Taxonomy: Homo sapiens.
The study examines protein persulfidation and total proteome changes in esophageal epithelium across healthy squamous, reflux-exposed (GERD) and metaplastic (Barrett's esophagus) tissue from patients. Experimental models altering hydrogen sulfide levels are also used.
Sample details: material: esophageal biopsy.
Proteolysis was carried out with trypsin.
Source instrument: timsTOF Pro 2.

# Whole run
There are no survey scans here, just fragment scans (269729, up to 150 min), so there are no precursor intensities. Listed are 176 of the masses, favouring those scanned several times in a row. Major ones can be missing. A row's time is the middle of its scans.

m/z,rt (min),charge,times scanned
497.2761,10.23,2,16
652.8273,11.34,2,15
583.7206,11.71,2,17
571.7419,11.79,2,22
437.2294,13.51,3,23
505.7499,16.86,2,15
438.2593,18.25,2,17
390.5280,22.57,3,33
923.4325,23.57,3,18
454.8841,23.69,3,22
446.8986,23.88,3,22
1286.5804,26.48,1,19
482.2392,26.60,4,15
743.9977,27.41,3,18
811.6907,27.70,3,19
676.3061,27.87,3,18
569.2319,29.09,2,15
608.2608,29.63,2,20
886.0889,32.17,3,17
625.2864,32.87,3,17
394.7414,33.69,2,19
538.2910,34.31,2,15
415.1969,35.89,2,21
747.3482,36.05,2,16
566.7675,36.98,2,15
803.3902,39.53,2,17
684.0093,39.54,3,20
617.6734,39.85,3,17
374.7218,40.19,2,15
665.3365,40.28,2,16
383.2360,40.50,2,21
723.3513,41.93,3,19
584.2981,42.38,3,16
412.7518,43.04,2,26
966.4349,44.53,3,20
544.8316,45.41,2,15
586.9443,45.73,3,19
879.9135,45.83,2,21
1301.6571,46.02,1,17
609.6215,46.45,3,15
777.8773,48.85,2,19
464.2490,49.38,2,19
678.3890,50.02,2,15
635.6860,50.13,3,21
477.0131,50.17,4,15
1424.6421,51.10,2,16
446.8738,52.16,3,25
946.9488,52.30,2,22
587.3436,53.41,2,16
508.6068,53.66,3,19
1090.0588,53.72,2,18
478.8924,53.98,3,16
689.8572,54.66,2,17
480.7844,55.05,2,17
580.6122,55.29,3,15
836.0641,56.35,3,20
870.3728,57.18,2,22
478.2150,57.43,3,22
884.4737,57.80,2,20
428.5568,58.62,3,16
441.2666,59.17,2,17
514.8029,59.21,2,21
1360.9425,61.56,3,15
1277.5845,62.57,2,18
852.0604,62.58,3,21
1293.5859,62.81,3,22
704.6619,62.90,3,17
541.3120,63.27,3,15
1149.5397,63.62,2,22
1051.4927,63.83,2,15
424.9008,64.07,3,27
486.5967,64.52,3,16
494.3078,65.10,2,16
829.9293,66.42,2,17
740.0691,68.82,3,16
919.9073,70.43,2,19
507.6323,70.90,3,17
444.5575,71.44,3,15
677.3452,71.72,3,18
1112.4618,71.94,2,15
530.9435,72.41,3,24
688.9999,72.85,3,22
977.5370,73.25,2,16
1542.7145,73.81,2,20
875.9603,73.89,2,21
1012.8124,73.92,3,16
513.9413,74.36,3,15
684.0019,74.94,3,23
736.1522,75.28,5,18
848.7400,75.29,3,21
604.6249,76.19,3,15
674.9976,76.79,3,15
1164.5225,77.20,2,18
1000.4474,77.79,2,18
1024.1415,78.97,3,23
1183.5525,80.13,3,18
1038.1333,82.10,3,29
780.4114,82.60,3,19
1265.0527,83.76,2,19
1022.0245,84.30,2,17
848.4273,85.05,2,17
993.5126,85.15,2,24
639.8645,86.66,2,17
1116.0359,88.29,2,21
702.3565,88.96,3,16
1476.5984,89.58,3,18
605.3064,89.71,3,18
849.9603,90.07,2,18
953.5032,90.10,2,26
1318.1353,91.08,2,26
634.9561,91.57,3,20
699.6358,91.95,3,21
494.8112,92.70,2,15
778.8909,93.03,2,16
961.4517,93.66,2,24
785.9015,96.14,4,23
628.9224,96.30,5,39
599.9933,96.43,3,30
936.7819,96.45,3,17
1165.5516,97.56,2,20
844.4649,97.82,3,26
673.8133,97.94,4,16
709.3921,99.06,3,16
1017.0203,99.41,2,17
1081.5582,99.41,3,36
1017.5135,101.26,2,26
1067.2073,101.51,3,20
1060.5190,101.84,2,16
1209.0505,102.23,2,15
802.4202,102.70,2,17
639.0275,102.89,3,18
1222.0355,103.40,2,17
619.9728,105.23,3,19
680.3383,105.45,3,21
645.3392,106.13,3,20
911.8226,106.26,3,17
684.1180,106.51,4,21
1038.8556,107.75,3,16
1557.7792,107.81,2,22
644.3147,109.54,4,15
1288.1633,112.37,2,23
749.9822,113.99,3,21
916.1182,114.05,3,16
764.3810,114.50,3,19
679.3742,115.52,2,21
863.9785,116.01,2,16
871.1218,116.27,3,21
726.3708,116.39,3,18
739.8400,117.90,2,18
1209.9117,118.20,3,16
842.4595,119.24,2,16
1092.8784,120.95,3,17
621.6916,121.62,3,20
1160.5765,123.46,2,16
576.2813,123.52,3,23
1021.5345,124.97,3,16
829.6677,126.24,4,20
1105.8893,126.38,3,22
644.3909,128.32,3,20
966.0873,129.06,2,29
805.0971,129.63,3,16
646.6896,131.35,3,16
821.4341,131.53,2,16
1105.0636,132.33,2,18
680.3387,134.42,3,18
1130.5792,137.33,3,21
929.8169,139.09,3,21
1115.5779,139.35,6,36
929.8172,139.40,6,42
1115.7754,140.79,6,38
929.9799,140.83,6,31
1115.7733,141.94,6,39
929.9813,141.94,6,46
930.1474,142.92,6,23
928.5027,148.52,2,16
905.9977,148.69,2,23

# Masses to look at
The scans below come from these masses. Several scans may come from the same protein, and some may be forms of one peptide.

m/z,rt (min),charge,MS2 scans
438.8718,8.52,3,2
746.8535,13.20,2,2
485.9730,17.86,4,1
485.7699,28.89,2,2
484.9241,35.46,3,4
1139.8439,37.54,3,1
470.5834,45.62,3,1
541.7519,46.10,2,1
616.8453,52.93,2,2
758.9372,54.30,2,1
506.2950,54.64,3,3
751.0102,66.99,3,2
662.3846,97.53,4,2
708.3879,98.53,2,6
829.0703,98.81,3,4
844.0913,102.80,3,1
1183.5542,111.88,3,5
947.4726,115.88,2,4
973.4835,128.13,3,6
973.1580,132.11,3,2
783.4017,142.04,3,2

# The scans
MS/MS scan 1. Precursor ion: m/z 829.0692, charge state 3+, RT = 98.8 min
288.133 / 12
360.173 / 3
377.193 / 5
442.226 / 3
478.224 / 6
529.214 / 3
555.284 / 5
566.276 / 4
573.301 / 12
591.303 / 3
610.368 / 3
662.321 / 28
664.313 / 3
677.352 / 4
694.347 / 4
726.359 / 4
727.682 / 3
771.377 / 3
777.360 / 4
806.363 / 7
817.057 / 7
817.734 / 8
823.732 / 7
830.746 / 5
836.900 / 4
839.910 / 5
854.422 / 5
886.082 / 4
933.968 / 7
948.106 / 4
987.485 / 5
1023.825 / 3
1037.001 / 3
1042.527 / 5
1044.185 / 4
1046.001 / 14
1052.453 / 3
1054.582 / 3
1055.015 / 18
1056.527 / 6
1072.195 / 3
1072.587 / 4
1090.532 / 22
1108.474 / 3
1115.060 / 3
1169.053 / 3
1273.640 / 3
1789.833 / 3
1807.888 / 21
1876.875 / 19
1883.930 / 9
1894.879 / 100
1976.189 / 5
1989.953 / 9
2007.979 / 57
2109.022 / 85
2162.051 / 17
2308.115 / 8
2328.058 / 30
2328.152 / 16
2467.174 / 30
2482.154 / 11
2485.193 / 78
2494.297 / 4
Annotation: no ion series assigned
Proposed peptides: none found

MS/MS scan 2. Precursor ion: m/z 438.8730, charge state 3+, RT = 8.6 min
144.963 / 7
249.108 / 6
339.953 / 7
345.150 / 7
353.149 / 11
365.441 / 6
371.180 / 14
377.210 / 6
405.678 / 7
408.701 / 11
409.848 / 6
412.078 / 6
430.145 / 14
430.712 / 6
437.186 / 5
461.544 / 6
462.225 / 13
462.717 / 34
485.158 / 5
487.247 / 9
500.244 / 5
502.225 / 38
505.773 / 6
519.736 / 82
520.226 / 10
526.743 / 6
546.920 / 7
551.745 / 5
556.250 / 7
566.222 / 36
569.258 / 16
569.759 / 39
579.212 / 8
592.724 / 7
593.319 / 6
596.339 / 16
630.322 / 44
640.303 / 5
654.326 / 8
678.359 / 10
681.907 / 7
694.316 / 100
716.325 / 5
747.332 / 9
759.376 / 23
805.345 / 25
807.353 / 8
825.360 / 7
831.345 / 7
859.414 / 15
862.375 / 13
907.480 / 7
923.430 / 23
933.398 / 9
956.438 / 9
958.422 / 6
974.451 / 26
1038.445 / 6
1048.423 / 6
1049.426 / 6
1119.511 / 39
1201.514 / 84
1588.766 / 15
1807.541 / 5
Annotation: y3 = 437.186, y4 = 566.222, y5 = 694.316, y7 = 923.430, y7++ = 462.225, y8 = 1038.445, y8++ = 519.736, y9 = 1201.514, y4-CH4SO = 502.225, y5-CH4SO = 630.322, y6-NH3 = 805.345, y8-CH4SO = 974.451, b7-H2O++ = 430.712
Proposed peptides:
#1 IYDTQKEM(ox)DR	firm
Source protein: Cocaine esterase (CES2, O00748)

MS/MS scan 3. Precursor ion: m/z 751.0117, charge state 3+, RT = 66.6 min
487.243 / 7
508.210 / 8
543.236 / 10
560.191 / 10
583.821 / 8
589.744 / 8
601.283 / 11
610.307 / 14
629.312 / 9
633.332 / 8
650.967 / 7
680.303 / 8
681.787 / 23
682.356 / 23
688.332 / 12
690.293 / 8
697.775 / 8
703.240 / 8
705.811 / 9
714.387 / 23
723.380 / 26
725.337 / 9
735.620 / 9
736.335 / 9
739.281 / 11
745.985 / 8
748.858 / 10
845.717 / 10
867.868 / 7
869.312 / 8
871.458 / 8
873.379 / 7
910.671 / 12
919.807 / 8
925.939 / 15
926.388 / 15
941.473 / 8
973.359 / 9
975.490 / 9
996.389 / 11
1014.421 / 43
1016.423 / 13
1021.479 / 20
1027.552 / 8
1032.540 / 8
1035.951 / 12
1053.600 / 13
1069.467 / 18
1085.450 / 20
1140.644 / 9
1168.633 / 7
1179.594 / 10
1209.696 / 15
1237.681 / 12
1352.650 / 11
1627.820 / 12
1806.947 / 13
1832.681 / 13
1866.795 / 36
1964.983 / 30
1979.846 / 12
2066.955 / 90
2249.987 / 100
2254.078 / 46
Annotation: no ion series assigned
Proposed peptides: not identified

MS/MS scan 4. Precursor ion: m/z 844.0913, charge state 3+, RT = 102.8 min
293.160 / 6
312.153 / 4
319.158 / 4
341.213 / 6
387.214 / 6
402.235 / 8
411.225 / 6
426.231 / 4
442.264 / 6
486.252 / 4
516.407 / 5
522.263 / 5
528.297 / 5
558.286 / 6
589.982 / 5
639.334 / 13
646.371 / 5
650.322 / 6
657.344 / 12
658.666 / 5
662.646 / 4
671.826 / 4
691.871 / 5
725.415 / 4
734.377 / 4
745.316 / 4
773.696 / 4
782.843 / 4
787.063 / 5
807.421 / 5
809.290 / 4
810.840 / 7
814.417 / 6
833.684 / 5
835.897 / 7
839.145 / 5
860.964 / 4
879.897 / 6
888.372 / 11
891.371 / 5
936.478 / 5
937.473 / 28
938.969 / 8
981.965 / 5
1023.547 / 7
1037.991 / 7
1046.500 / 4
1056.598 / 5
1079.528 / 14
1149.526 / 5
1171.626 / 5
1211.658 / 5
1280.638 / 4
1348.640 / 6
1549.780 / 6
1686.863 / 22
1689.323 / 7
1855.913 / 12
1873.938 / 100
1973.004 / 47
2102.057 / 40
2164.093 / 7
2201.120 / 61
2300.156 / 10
Annotation: y13 = 1549.780, y16 = 1873.938, y16++ = 937.473, y17 = 1973.004, y18 = 2102.057, y19 = 2201.120, y19+++ = 734.377, y20 = 2300.156, b5 = 558.286, b6 = 657.344, y16-H2O = 1855.913, b3-H2O = 312.153, b4-H2O = 411.225, b6-H2O = 639.334
Proposed peptides:
#1 ETVVEVPQVTW(diox)EDIGGLEDVKR	speculative
Source protein: Transitional endoplasmic reticulum ATPase (VCP, P55072), if the peptide is right

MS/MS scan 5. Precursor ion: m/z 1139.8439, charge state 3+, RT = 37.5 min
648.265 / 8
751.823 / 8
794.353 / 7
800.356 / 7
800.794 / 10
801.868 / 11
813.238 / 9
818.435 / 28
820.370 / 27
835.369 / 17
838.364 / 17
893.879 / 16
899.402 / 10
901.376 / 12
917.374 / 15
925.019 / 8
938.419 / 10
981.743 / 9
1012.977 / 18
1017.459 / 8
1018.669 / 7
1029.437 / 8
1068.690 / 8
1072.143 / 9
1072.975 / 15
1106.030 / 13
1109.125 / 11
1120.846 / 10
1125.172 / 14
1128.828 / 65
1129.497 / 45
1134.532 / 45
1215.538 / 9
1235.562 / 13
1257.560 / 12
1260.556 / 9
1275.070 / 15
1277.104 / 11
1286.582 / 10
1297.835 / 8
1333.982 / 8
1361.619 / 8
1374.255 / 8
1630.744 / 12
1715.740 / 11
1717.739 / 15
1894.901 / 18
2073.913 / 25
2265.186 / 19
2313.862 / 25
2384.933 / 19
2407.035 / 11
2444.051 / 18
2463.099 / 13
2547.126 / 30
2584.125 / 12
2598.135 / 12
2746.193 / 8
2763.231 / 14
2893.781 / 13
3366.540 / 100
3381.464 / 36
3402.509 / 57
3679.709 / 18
Annotation: no ion series assigned
Proposed peptides: no confident match

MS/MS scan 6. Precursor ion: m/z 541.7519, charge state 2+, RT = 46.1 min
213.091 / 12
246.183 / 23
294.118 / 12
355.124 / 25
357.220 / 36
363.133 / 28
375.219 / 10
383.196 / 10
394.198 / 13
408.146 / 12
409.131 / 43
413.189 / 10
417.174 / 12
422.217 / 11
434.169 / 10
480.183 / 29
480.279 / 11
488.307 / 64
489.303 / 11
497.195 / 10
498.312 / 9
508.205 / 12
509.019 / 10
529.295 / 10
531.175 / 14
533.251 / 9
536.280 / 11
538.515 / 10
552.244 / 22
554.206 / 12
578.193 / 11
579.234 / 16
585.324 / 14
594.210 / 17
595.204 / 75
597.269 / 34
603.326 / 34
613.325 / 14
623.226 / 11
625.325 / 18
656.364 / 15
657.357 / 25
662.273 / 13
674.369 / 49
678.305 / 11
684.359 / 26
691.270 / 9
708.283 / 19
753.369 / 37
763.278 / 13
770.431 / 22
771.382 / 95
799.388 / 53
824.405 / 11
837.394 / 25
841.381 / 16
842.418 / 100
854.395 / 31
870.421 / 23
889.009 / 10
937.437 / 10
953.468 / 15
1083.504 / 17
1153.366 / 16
Annotation: y2 = 246.183, y4 = 488.307, y5 = 603.326, b5 = 595.204, y5-H2O = 585.324, prec-NH3++ = 533.251
Proposed peptides:
#1 DSYNDELVK	good
Source protein: Caspase recruitment domain-containing protein 11 (CARD11, Q9BXL7)

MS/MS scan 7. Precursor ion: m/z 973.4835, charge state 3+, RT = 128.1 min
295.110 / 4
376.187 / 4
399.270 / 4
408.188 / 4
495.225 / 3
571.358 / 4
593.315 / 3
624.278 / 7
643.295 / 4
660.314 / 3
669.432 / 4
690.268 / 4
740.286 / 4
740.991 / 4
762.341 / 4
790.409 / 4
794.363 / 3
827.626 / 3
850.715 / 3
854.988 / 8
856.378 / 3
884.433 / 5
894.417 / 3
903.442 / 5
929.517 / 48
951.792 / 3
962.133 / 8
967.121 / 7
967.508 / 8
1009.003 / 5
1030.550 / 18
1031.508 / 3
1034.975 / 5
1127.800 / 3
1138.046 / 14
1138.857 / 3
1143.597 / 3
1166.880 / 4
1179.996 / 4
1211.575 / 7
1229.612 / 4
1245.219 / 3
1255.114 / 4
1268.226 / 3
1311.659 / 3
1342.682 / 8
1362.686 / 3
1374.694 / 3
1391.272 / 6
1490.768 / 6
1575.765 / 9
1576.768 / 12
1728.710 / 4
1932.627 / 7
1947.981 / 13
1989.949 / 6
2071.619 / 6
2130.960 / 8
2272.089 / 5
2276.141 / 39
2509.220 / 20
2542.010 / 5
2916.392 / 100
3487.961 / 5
Annotation: y5 = 571.358, y8 = 929.517, y9 = 1030.550, y12 = 1374.694, y14 = 1576.768, y18++ = 1009.003, b7 = 660.314, b12 = 1229.612, b13 = 1342.682, b19 = 1989.949, b9-H2O = 884.433, b12-H2O = 1211.575
Proposed peptides:
#1 SGVISDTELQQALSN(deam)GTWTPFNPVTVR	good
Source protein: Programmed cell death protein 6 (PDCD6, O75340)

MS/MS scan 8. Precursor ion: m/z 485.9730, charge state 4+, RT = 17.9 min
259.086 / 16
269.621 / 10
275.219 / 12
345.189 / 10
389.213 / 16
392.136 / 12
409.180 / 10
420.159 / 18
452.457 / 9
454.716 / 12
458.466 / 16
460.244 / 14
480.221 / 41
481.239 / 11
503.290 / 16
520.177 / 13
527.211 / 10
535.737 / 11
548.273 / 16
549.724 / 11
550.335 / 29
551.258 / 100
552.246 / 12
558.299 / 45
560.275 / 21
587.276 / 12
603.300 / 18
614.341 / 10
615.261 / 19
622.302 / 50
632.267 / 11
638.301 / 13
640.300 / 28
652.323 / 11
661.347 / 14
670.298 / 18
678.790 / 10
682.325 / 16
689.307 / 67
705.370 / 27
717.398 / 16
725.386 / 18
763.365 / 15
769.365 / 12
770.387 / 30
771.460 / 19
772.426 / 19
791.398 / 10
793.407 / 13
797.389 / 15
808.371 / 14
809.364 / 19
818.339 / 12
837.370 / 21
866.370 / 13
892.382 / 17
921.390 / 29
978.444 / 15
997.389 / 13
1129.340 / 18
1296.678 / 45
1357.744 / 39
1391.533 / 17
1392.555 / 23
Annotation: no ion series assigned
Proposed peptides: none found
Some peaks fit a peptide that may have been co-isolated: TKNSEEFAAAM(ox)SR, 3+, precursor 486.56. Ions: y4 = 480.221, y5 = 551.258, y6 = 622.302, b6 = 689.307, y7 = 769.365

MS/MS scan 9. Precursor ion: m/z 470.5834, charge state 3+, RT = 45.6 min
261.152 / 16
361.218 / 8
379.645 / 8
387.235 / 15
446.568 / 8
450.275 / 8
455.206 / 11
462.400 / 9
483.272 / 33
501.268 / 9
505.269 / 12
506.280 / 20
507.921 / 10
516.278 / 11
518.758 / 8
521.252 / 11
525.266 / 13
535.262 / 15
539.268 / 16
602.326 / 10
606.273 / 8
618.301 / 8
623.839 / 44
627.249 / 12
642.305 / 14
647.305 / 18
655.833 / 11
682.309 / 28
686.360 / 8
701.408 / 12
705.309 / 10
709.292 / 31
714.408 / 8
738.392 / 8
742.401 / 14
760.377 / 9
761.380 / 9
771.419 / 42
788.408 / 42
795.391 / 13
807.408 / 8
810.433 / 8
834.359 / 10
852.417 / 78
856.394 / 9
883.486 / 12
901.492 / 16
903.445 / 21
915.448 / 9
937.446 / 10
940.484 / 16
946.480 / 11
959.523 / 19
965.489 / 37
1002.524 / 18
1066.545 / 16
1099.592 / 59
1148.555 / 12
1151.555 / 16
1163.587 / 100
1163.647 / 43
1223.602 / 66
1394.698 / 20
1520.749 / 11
Annotation: y2 = 261.152, y5 = 682.309, y6 = 795.391, y7 = 852.417, y8 = 965.489, y9 = 1066.545, y10 = 1163.587, y11++ = 655.833, y7-CH4SO = 788.408, y8-CH4SO = 901.492, y9-NH3++ = 525.266, y10-CH4SO = 1099.592, y11-CH4SO++ = 623.839, int(GIM(ox)H) = 455.206
Proposed peptides:
#1 VFPTLGIM(ox)HHNK	firm
Source protein: Elongation factor 1-gamma (EEF1G, P26641)

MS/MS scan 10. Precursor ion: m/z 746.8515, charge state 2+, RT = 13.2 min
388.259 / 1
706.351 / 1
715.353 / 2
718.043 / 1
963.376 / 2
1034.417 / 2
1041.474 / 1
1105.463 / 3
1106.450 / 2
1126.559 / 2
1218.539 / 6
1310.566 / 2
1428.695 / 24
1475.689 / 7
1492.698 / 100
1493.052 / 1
Annotation: y3 = 388.259, b8 = 963.376, b9 = 1034.417, b10 = 1105.463, b11 = 1218.539, prec = 1492.698
Proposed peptides:
#1 EM(ox)DREASQAALQK	good
Source protein: Cocaine esterase (CES2, O00748)

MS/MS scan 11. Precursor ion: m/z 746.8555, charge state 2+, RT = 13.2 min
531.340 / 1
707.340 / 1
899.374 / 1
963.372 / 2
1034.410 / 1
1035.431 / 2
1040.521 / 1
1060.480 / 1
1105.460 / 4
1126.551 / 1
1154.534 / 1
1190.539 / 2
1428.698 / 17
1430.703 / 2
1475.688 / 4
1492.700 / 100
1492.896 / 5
The same precursor as scan 10 and at about the same time. The peaks in common include scan 10's b8, b9 and b10.
Annotation: b8 = 963.372, b9 = 1034.410, b10 = 1105.460, prec = 1492.700
Proposed peptides:
#1 EM(ox)DREASQAALQK	good
Source protein: Cocaine esterase (CES2, O00748)

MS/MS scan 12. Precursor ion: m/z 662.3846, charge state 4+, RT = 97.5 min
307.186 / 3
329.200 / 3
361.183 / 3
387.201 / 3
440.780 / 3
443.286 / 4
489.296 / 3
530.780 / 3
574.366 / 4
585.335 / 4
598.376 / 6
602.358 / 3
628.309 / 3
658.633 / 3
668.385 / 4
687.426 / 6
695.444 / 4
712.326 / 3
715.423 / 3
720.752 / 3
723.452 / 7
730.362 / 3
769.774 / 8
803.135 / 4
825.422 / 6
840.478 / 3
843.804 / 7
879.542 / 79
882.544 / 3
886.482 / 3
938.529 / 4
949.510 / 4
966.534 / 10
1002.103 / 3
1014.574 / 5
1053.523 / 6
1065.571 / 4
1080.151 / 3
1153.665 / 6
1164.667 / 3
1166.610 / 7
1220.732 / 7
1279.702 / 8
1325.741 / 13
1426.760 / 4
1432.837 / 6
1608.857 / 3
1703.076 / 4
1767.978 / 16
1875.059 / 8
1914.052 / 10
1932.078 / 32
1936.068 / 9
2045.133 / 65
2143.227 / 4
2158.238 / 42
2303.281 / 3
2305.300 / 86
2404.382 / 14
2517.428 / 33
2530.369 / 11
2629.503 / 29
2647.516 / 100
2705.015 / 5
Annotation: y5 = 598.376, y8 = 879.542, y11 = 1220.732, y12++ = 668.385, y13 = 1432.837, y17 = 1875.059, y18 = 1932.078, y18++ = 966.534, y19 = 2045.133, y20 = 2158.238, y21 = 2305.300, y22 = 2404.382, b5 = 602.358, b13 = 1426.760, b16 = 1767.978, b18 = 1936.068, y18-H2O = 1914.052, y19-NH3++ = 1014.574, b5-NH3 = 585.335, a5 = 574.366, int(NVF) = 361.183
Proposed peptides:
#1 KNVFIIGATNRPDIIDPAILRPGR	firm
Source protein: Transitional endoplasmic reticulum ATPase (VCP, P55072)

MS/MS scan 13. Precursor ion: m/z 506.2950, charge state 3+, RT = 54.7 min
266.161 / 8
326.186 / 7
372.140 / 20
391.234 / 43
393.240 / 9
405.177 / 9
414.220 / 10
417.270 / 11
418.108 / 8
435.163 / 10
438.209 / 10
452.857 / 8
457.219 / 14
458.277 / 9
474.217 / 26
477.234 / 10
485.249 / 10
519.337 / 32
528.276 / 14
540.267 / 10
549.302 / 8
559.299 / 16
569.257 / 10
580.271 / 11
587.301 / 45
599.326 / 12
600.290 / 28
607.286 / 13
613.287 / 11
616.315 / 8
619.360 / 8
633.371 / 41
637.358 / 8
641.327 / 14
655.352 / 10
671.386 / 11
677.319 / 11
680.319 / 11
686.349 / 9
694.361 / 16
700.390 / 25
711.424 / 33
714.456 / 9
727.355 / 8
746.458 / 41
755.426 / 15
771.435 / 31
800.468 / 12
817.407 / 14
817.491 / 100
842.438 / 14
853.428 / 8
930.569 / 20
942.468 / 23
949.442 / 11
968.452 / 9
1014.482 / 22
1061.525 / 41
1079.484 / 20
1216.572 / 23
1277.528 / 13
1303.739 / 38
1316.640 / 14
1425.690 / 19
Annotation: y3 = 391.234, y4 = 519.337, y5 = 633.371, y6 = 746.458, y7 = 817.491, y8 = 930.569, b4 = 474.217, b5 = 587.301, b6 = 700.390, b7 = 771.435, y7-NH3 = 800.468
Proposed peptides:
#1 SKEEILAINKPFK	firm
Source protein: Cocaine esterase (CES2, O00748)

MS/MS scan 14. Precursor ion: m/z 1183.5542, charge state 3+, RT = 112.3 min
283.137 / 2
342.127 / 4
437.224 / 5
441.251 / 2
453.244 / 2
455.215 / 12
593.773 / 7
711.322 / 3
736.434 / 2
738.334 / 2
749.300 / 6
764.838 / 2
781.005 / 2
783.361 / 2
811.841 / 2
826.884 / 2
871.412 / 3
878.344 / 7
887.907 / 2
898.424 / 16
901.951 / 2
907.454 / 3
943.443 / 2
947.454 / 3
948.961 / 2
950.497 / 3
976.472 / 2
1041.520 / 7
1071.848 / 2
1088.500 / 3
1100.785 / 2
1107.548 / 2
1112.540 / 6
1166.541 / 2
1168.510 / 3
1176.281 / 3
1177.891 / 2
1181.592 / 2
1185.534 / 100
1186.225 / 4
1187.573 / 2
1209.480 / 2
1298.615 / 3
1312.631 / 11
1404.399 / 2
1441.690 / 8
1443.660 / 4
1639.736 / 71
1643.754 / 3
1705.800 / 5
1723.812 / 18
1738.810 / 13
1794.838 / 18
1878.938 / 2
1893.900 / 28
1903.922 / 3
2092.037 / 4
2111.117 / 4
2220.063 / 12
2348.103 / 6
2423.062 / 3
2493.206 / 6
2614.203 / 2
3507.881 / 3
Annotation: y7 = 749.300, y8 = 878.344, y10 = 1088.500, y11 = 1185.534, y12 = 1298.615, y15 = 1639.736, y16 = 1738.810, b10 = 1041.520, b11 = 1112.540, b13 = 1312.631, y11-NH3 = 1168.510, prec-NH3+++ = 1177.891, int(PDE) = 342.127, int(PDEI) = 455.215
Proposed peptides:
#1 LGLGIDEDEVAAEEP(ox)NAAVPDEIPPLEGDEDASR	speculative
#2 LGLGIDEDEVAAEEPNAAVP(ox)DEIPPLEGDEDASR	speculative
Same sequence; the site is what is uncertain.
Source protein: Heat shock protein HSP 90-beta (HSP90AB1, P08238), if the peptide is right

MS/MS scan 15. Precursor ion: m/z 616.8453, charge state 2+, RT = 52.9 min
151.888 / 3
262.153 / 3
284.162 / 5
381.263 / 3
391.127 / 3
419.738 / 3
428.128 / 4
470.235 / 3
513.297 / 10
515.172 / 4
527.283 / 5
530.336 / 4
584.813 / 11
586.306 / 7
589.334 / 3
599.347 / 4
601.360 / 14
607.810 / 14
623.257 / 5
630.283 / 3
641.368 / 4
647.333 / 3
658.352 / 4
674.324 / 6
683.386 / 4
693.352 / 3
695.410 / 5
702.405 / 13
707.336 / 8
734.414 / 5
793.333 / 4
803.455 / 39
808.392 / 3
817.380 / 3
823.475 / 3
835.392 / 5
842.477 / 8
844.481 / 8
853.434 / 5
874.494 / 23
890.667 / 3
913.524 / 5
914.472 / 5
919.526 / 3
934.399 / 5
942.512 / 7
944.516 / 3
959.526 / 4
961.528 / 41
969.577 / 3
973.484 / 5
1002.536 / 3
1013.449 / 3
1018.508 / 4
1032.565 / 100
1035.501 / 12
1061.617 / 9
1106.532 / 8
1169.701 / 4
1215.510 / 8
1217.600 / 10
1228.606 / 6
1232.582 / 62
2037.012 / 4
Annotation: y4 = 530.336, y5 = 601.360, y6 = 702.405, y7 = 803.455, y8 = 874.494, y9 = 961.528, y10 = 1032.565, y4-NH3 = 513.297, y9-NH3 = 944.516
Proposed peptides:
#1 TVASATTAIEIR	firm
Source protein: RalBP1-associated Eps domain-containing protein 1 (REPS1, Q96D71)

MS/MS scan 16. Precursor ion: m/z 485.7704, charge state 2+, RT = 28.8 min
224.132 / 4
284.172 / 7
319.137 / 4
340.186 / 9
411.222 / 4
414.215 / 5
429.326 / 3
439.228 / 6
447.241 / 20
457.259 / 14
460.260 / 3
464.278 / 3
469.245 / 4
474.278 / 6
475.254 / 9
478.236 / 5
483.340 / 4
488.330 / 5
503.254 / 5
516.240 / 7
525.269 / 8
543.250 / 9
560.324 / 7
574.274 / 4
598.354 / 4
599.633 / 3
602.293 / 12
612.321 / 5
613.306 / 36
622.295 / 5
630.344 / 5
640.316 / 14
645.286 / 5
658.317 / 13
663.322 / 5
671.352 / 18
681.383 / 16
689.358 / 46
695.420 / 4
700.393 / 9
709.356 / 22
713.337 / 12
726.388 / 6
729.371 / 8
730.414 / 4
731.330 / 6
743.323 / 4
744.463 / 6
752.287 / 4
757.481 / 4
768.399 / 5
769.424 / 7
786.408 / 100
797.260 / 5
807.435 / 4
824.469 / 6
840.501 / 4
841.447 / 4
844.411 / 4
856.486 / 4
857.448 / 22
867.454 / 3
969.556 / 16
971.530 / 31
Annotation: y2 = 284.172, y3 = 447.241, y4 = 560.324, y5 = 689.358, y6 = 786.408, y7 = 857.448, b4 = 411.222, y5-H2O = 671.352, y6-H2O = 768.399, int(PEL) = 340.186, int(LYH) = 414.215, int(ELYH) = 543.250
Proposed peptides:
#1 IAPELYHK	firm
Source protein: Lysine--tRNA ligase (KARS1, Q15046)

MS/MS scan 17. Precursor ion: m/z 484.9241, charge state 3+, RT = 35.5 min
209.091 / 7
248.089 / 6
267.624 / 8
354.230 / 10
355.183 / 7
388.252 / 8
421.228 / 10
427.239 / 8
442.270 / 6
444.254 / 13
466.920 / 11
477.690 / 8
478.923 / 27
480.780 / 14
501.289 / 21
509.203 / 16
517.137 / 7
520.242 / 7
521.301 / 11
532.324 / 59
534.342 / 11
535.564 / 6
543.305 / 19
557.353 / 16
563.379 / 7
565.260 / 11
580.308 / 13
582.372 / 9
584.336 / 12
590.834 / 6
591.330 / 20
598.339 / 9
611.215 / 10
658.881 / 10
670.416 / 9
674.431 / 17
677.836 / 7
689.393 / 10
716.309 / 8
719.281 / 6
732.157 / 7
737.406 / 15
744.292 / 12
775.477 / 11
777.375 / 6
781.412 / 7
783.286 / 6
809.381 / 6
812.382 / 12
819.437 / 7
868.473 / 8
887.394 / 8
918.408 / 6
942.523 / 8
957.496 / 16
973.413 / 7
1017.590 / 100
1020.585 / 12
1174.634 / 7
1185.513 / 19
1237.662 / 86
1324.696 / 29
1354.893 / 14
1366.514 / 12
Annotation: no ion series assigned
Proposed peptides: unknown

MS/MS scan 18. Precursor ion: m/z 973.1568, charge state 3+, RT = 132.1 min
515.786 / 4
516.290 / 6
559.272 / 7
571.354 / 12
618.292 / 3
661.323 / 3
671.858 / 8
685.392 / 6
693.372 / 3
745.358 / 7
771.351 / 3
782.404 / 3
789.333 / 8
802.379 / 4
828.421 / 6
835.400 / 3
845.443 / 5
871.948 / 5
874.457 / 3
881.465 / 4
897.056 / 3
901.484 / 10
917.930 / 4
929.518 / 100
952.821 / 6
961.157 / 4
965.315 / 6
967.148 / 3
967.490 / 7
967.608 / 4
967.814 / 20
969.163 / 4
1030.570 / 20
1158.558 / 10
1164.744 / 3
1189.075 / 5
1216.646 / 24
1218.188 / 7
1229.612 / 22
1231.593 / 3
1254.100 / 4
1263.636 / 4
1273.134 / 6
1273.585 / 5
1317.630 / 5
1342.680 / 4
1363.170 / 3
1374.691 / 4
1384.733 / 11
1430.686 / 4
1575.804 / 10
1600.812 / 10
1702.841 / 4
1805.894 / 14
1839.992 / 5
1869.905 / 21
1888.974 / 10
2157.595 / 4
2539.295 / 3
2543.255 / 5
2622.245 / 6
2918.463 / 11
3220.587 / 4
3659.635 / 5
Relative to scan 7, this peptide measures about 0.98 Da lighter. Shared peaks include scan 7's b12, b13, y5, y8, y9 and y12. Moved by the same mass: scan 7's y14 to 1575.804.
Annotation: y5 = 571.354, y6 = 685.392, y8 = 929.518, y9 = 1030.570, y9++ = 515.786, y10 = 1216.646, y12 = 1374.691, y14 = 1575.804, b6 = 559.272, b11 = 1158.558, b12 = 1229.612, b13 = 1342.680, b16 = 1600.812, b24 = 2543.255, y16-NH3++ = 871.948, b8-H2O = 771.351, b18-H2O = 1869.905, prec-H2O+++ = 967.148, prec-NH3+++ = 967.490
Proposed peptides:
#1 SGVISDTELQQALSNGTWTPFNPVTVR	good
Source protein: Programmed cell death protein 6 (PDCD6, O75340)

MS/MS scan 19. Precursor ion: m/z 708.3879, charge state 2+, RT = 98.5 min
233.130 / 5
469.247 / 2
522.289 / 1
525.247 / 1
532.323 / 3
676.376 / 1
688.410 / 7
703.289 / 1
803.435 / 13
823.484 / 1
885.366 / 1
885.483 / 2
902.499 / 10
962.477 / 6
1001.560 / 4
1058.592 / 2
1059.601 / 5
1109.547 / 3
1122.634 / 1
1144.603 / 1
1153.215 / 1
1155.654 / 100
Annotation: y4 = 532.323, y6 = 688.410, y7 = 803.435, y8 = 902.499, y9 = 1001.560, y10 = 1058.592, y11 = 1155.654, b11 = 1144.603, y8-NH3 = 885.483, a2 = 233.130
Proposed peptides:
#1 M(ox)IPGVVDGVFLPR	firm
Source protein: Cocaine esterase (CES2, O00748)

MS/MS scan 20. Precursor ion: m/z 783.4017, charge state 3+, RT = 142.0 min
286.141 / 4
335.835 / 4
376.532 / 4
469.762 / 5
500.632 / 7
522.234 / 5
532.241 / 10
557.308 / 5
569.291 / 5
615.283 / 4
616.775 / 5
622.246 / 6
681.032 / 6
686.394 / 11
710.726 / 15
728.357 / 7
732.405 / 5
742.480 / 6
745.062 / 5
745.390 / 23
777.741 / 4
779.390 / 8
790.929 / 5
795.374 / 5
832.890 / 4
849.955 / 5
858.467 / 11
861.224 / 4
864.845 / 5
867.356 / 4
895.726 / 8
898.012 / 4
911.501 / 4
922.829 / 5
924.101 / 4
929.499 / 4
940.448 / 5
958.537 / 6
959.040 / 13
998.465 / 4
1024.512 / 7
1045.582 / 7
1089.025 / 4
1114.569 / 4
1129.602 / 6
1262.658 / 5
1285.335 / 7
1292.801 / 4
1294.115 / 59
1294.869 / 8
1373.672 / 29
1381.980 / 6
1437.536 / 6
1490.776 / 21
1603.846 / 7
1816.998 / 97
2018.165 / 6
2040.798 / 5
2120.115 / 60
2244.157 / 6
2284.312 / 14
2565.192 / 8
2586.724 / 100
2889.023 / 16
Annotation: y11 = 1262.658, y13++ = 745.390, y15++ = 858.467, y16 = 1816.998, y19 = 2120.115, b3 = 286.141, b5 = 532.241, b9 = 958.537, y10-H2O = 1129.602, y12-NH3 = 1373.672, y15-NH3++ = 849.955, b6-CH4SO = 569.291, b6-H2O = 615.283, b7-H2O = 728.357, prec-NH3+++ = 777.741
Proposed peptides:
#1 DLGM(ox)VTILVQDTDTALKELEK	good
Source protein: Bifunctional epoxide hydrolase 2 (EPHX2, P34913)

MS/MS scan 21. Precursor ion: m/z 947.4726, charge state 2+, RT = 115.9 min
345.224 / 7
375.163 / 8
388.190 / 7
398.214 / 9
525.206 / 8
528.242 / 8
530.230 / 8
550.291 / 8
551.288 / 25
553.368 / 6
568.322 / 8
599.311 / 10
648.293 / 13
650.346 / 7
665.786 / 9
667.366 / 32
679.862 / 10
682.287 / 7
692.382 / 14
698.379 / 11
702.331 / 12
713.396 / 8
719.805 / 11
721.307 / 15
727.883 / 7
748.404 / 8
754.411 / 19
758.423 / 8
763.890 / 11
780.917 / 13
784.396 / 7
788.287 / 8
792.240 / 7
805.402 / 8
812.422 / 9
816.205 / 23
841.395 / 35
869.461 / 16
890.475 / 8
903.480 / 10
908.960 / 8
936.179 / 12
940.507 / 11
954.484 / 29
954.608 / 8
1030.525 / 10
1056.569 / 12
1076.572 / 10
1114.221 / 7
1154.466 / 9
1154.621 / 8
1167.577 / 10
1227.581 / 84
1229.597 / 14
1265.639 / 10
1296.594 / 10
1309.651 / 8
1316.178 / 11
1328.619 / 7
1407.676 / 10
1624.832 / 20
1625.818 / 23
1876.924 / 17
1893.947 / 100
Annotation: y3 = 345.224, y7 = 841.395, y8 = 954.484, y10 = 1227.581, y13++ = 763.890, y14++ = 812.422, b7 = 667.366, b8 = 754.411, b9 = 940.507, b11 = 1154.621, y8-CH4SO = 890.475, y11-NH3 = 1309.651, b6-H2O = 550.291, b6-NH3 = 551.288, b7-NH3 = 650.346
Proposed peptides:
#1 GVNPSLVSWLTTM(ox)M(ox)GLR	firm
Source protein: Large proline-rich protein BAG6 (BAG6, P46379)

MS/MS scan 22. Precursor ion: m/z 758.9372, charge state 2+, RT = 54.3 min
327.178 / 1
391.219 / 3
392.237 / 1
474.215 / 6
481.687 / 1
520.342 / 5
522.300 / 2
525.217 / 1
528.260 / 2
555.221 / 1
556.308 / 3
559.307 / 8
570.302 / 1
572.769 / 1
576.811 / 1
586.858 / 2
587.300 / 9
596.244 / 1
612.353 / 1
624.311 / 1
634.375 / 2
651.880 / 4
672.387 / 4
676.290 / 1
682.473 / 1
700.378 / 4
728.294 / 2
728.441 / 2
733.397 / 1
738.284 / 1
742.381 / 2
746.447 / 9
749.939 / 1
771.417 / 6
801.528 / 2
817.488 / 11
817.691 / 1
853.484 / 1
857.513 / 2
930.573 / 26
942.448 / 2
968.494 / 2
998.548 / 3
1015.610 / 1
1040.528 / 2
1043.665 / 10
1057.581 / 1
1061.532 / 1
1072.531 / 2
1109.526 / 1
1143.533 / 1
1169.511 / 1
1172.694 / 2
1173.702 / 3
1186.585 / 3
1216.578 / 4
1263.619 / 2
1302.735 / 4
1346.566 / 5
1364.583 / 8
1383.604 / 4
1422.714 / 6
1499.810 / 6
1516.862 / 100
Same neutral mass as scan 13, in a different charge state and at about the same time. The peaks in common include that scan's b4, b5, b6, b7, y6, y7 and y8.
Annotation: y6 = 746.447, y7 = 817.488, y8 = 930.573, y9 = 1043.665, y10 = 1172.694, y10++ = 586.858, b4 = 474.215, b5 = 587.300, b6 = 700.378, b7 = 771.417, b9 = 998.548, b11++ = 612.353, a5 = 559.307, a6 = 672.387, prec-H2O++ = 749.939, prec = 1516.862
Proposed peptides:
#1 SKEEILAINKPFK	firm
Source protein: Cocaine esterase (CES2, O00748)

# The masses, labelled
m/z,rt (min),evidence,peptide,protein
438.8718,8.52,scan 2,IYDTQKEM(ox)DR,CES2
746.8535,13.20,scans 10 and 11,EM(ox)DREASQAALQK,CES2
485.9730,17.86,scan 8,unknown,-
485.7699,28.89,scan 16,IAPELYHK,KARS1
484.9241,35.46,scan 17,unknown,-
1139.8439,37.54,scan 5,unknown,-
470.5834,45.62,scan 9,VFPTLGIM(ox)HHNK,EEF1G
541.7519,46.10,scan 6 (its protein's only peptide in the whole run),DSYNDELVK,CARD11 (rests on one peptide)
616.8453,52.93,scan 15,TVASATTAIEIR,REPS1
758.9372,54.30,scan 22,SKEEILAINKPFK,CES2
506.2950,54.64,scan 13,SKEEILAINKPFK,CES2
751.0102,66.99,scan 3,unknown,-
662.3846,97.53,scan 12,KNVFIIGATNRPDIIDPAILRPGR,VCP
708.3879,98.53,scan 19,M(ox)IPGVVDGVFLPR,CES2
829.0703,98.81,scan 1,unknown,-
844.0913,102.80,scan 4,ETVVEVPQVTW(diox)EDIGGLEDVKR (only a guess),"VCP, if the peptide is right"
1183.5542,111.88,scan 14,LGLGIDEDEVAAEEP(ox)NAAVPDEIPPLEGDEDASR (only a guess),"HSP90AB1, if the peptide is right"
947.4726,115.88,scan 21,GVNPSLVSWLTTM(ox)M(ox)GLR,BAG6
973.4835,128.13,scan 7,SGVISDTELQQALSN(deam)GTWTPFNPVTVR,PDCD6
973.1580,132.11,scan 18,SGVISDTELQQALSNGTWTPFNPVTVR,PDCD6
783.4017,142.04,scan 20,DLGM(ox)VTILVQDTDTALKELEK,EPHX2

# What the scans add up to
- Scans 2, 10, 11, 13, 19 and 22: 4 peptides of Cocaine esterase (CES2, O00748). These scans cover residues 296-321 and 356-374 of its 559 residues.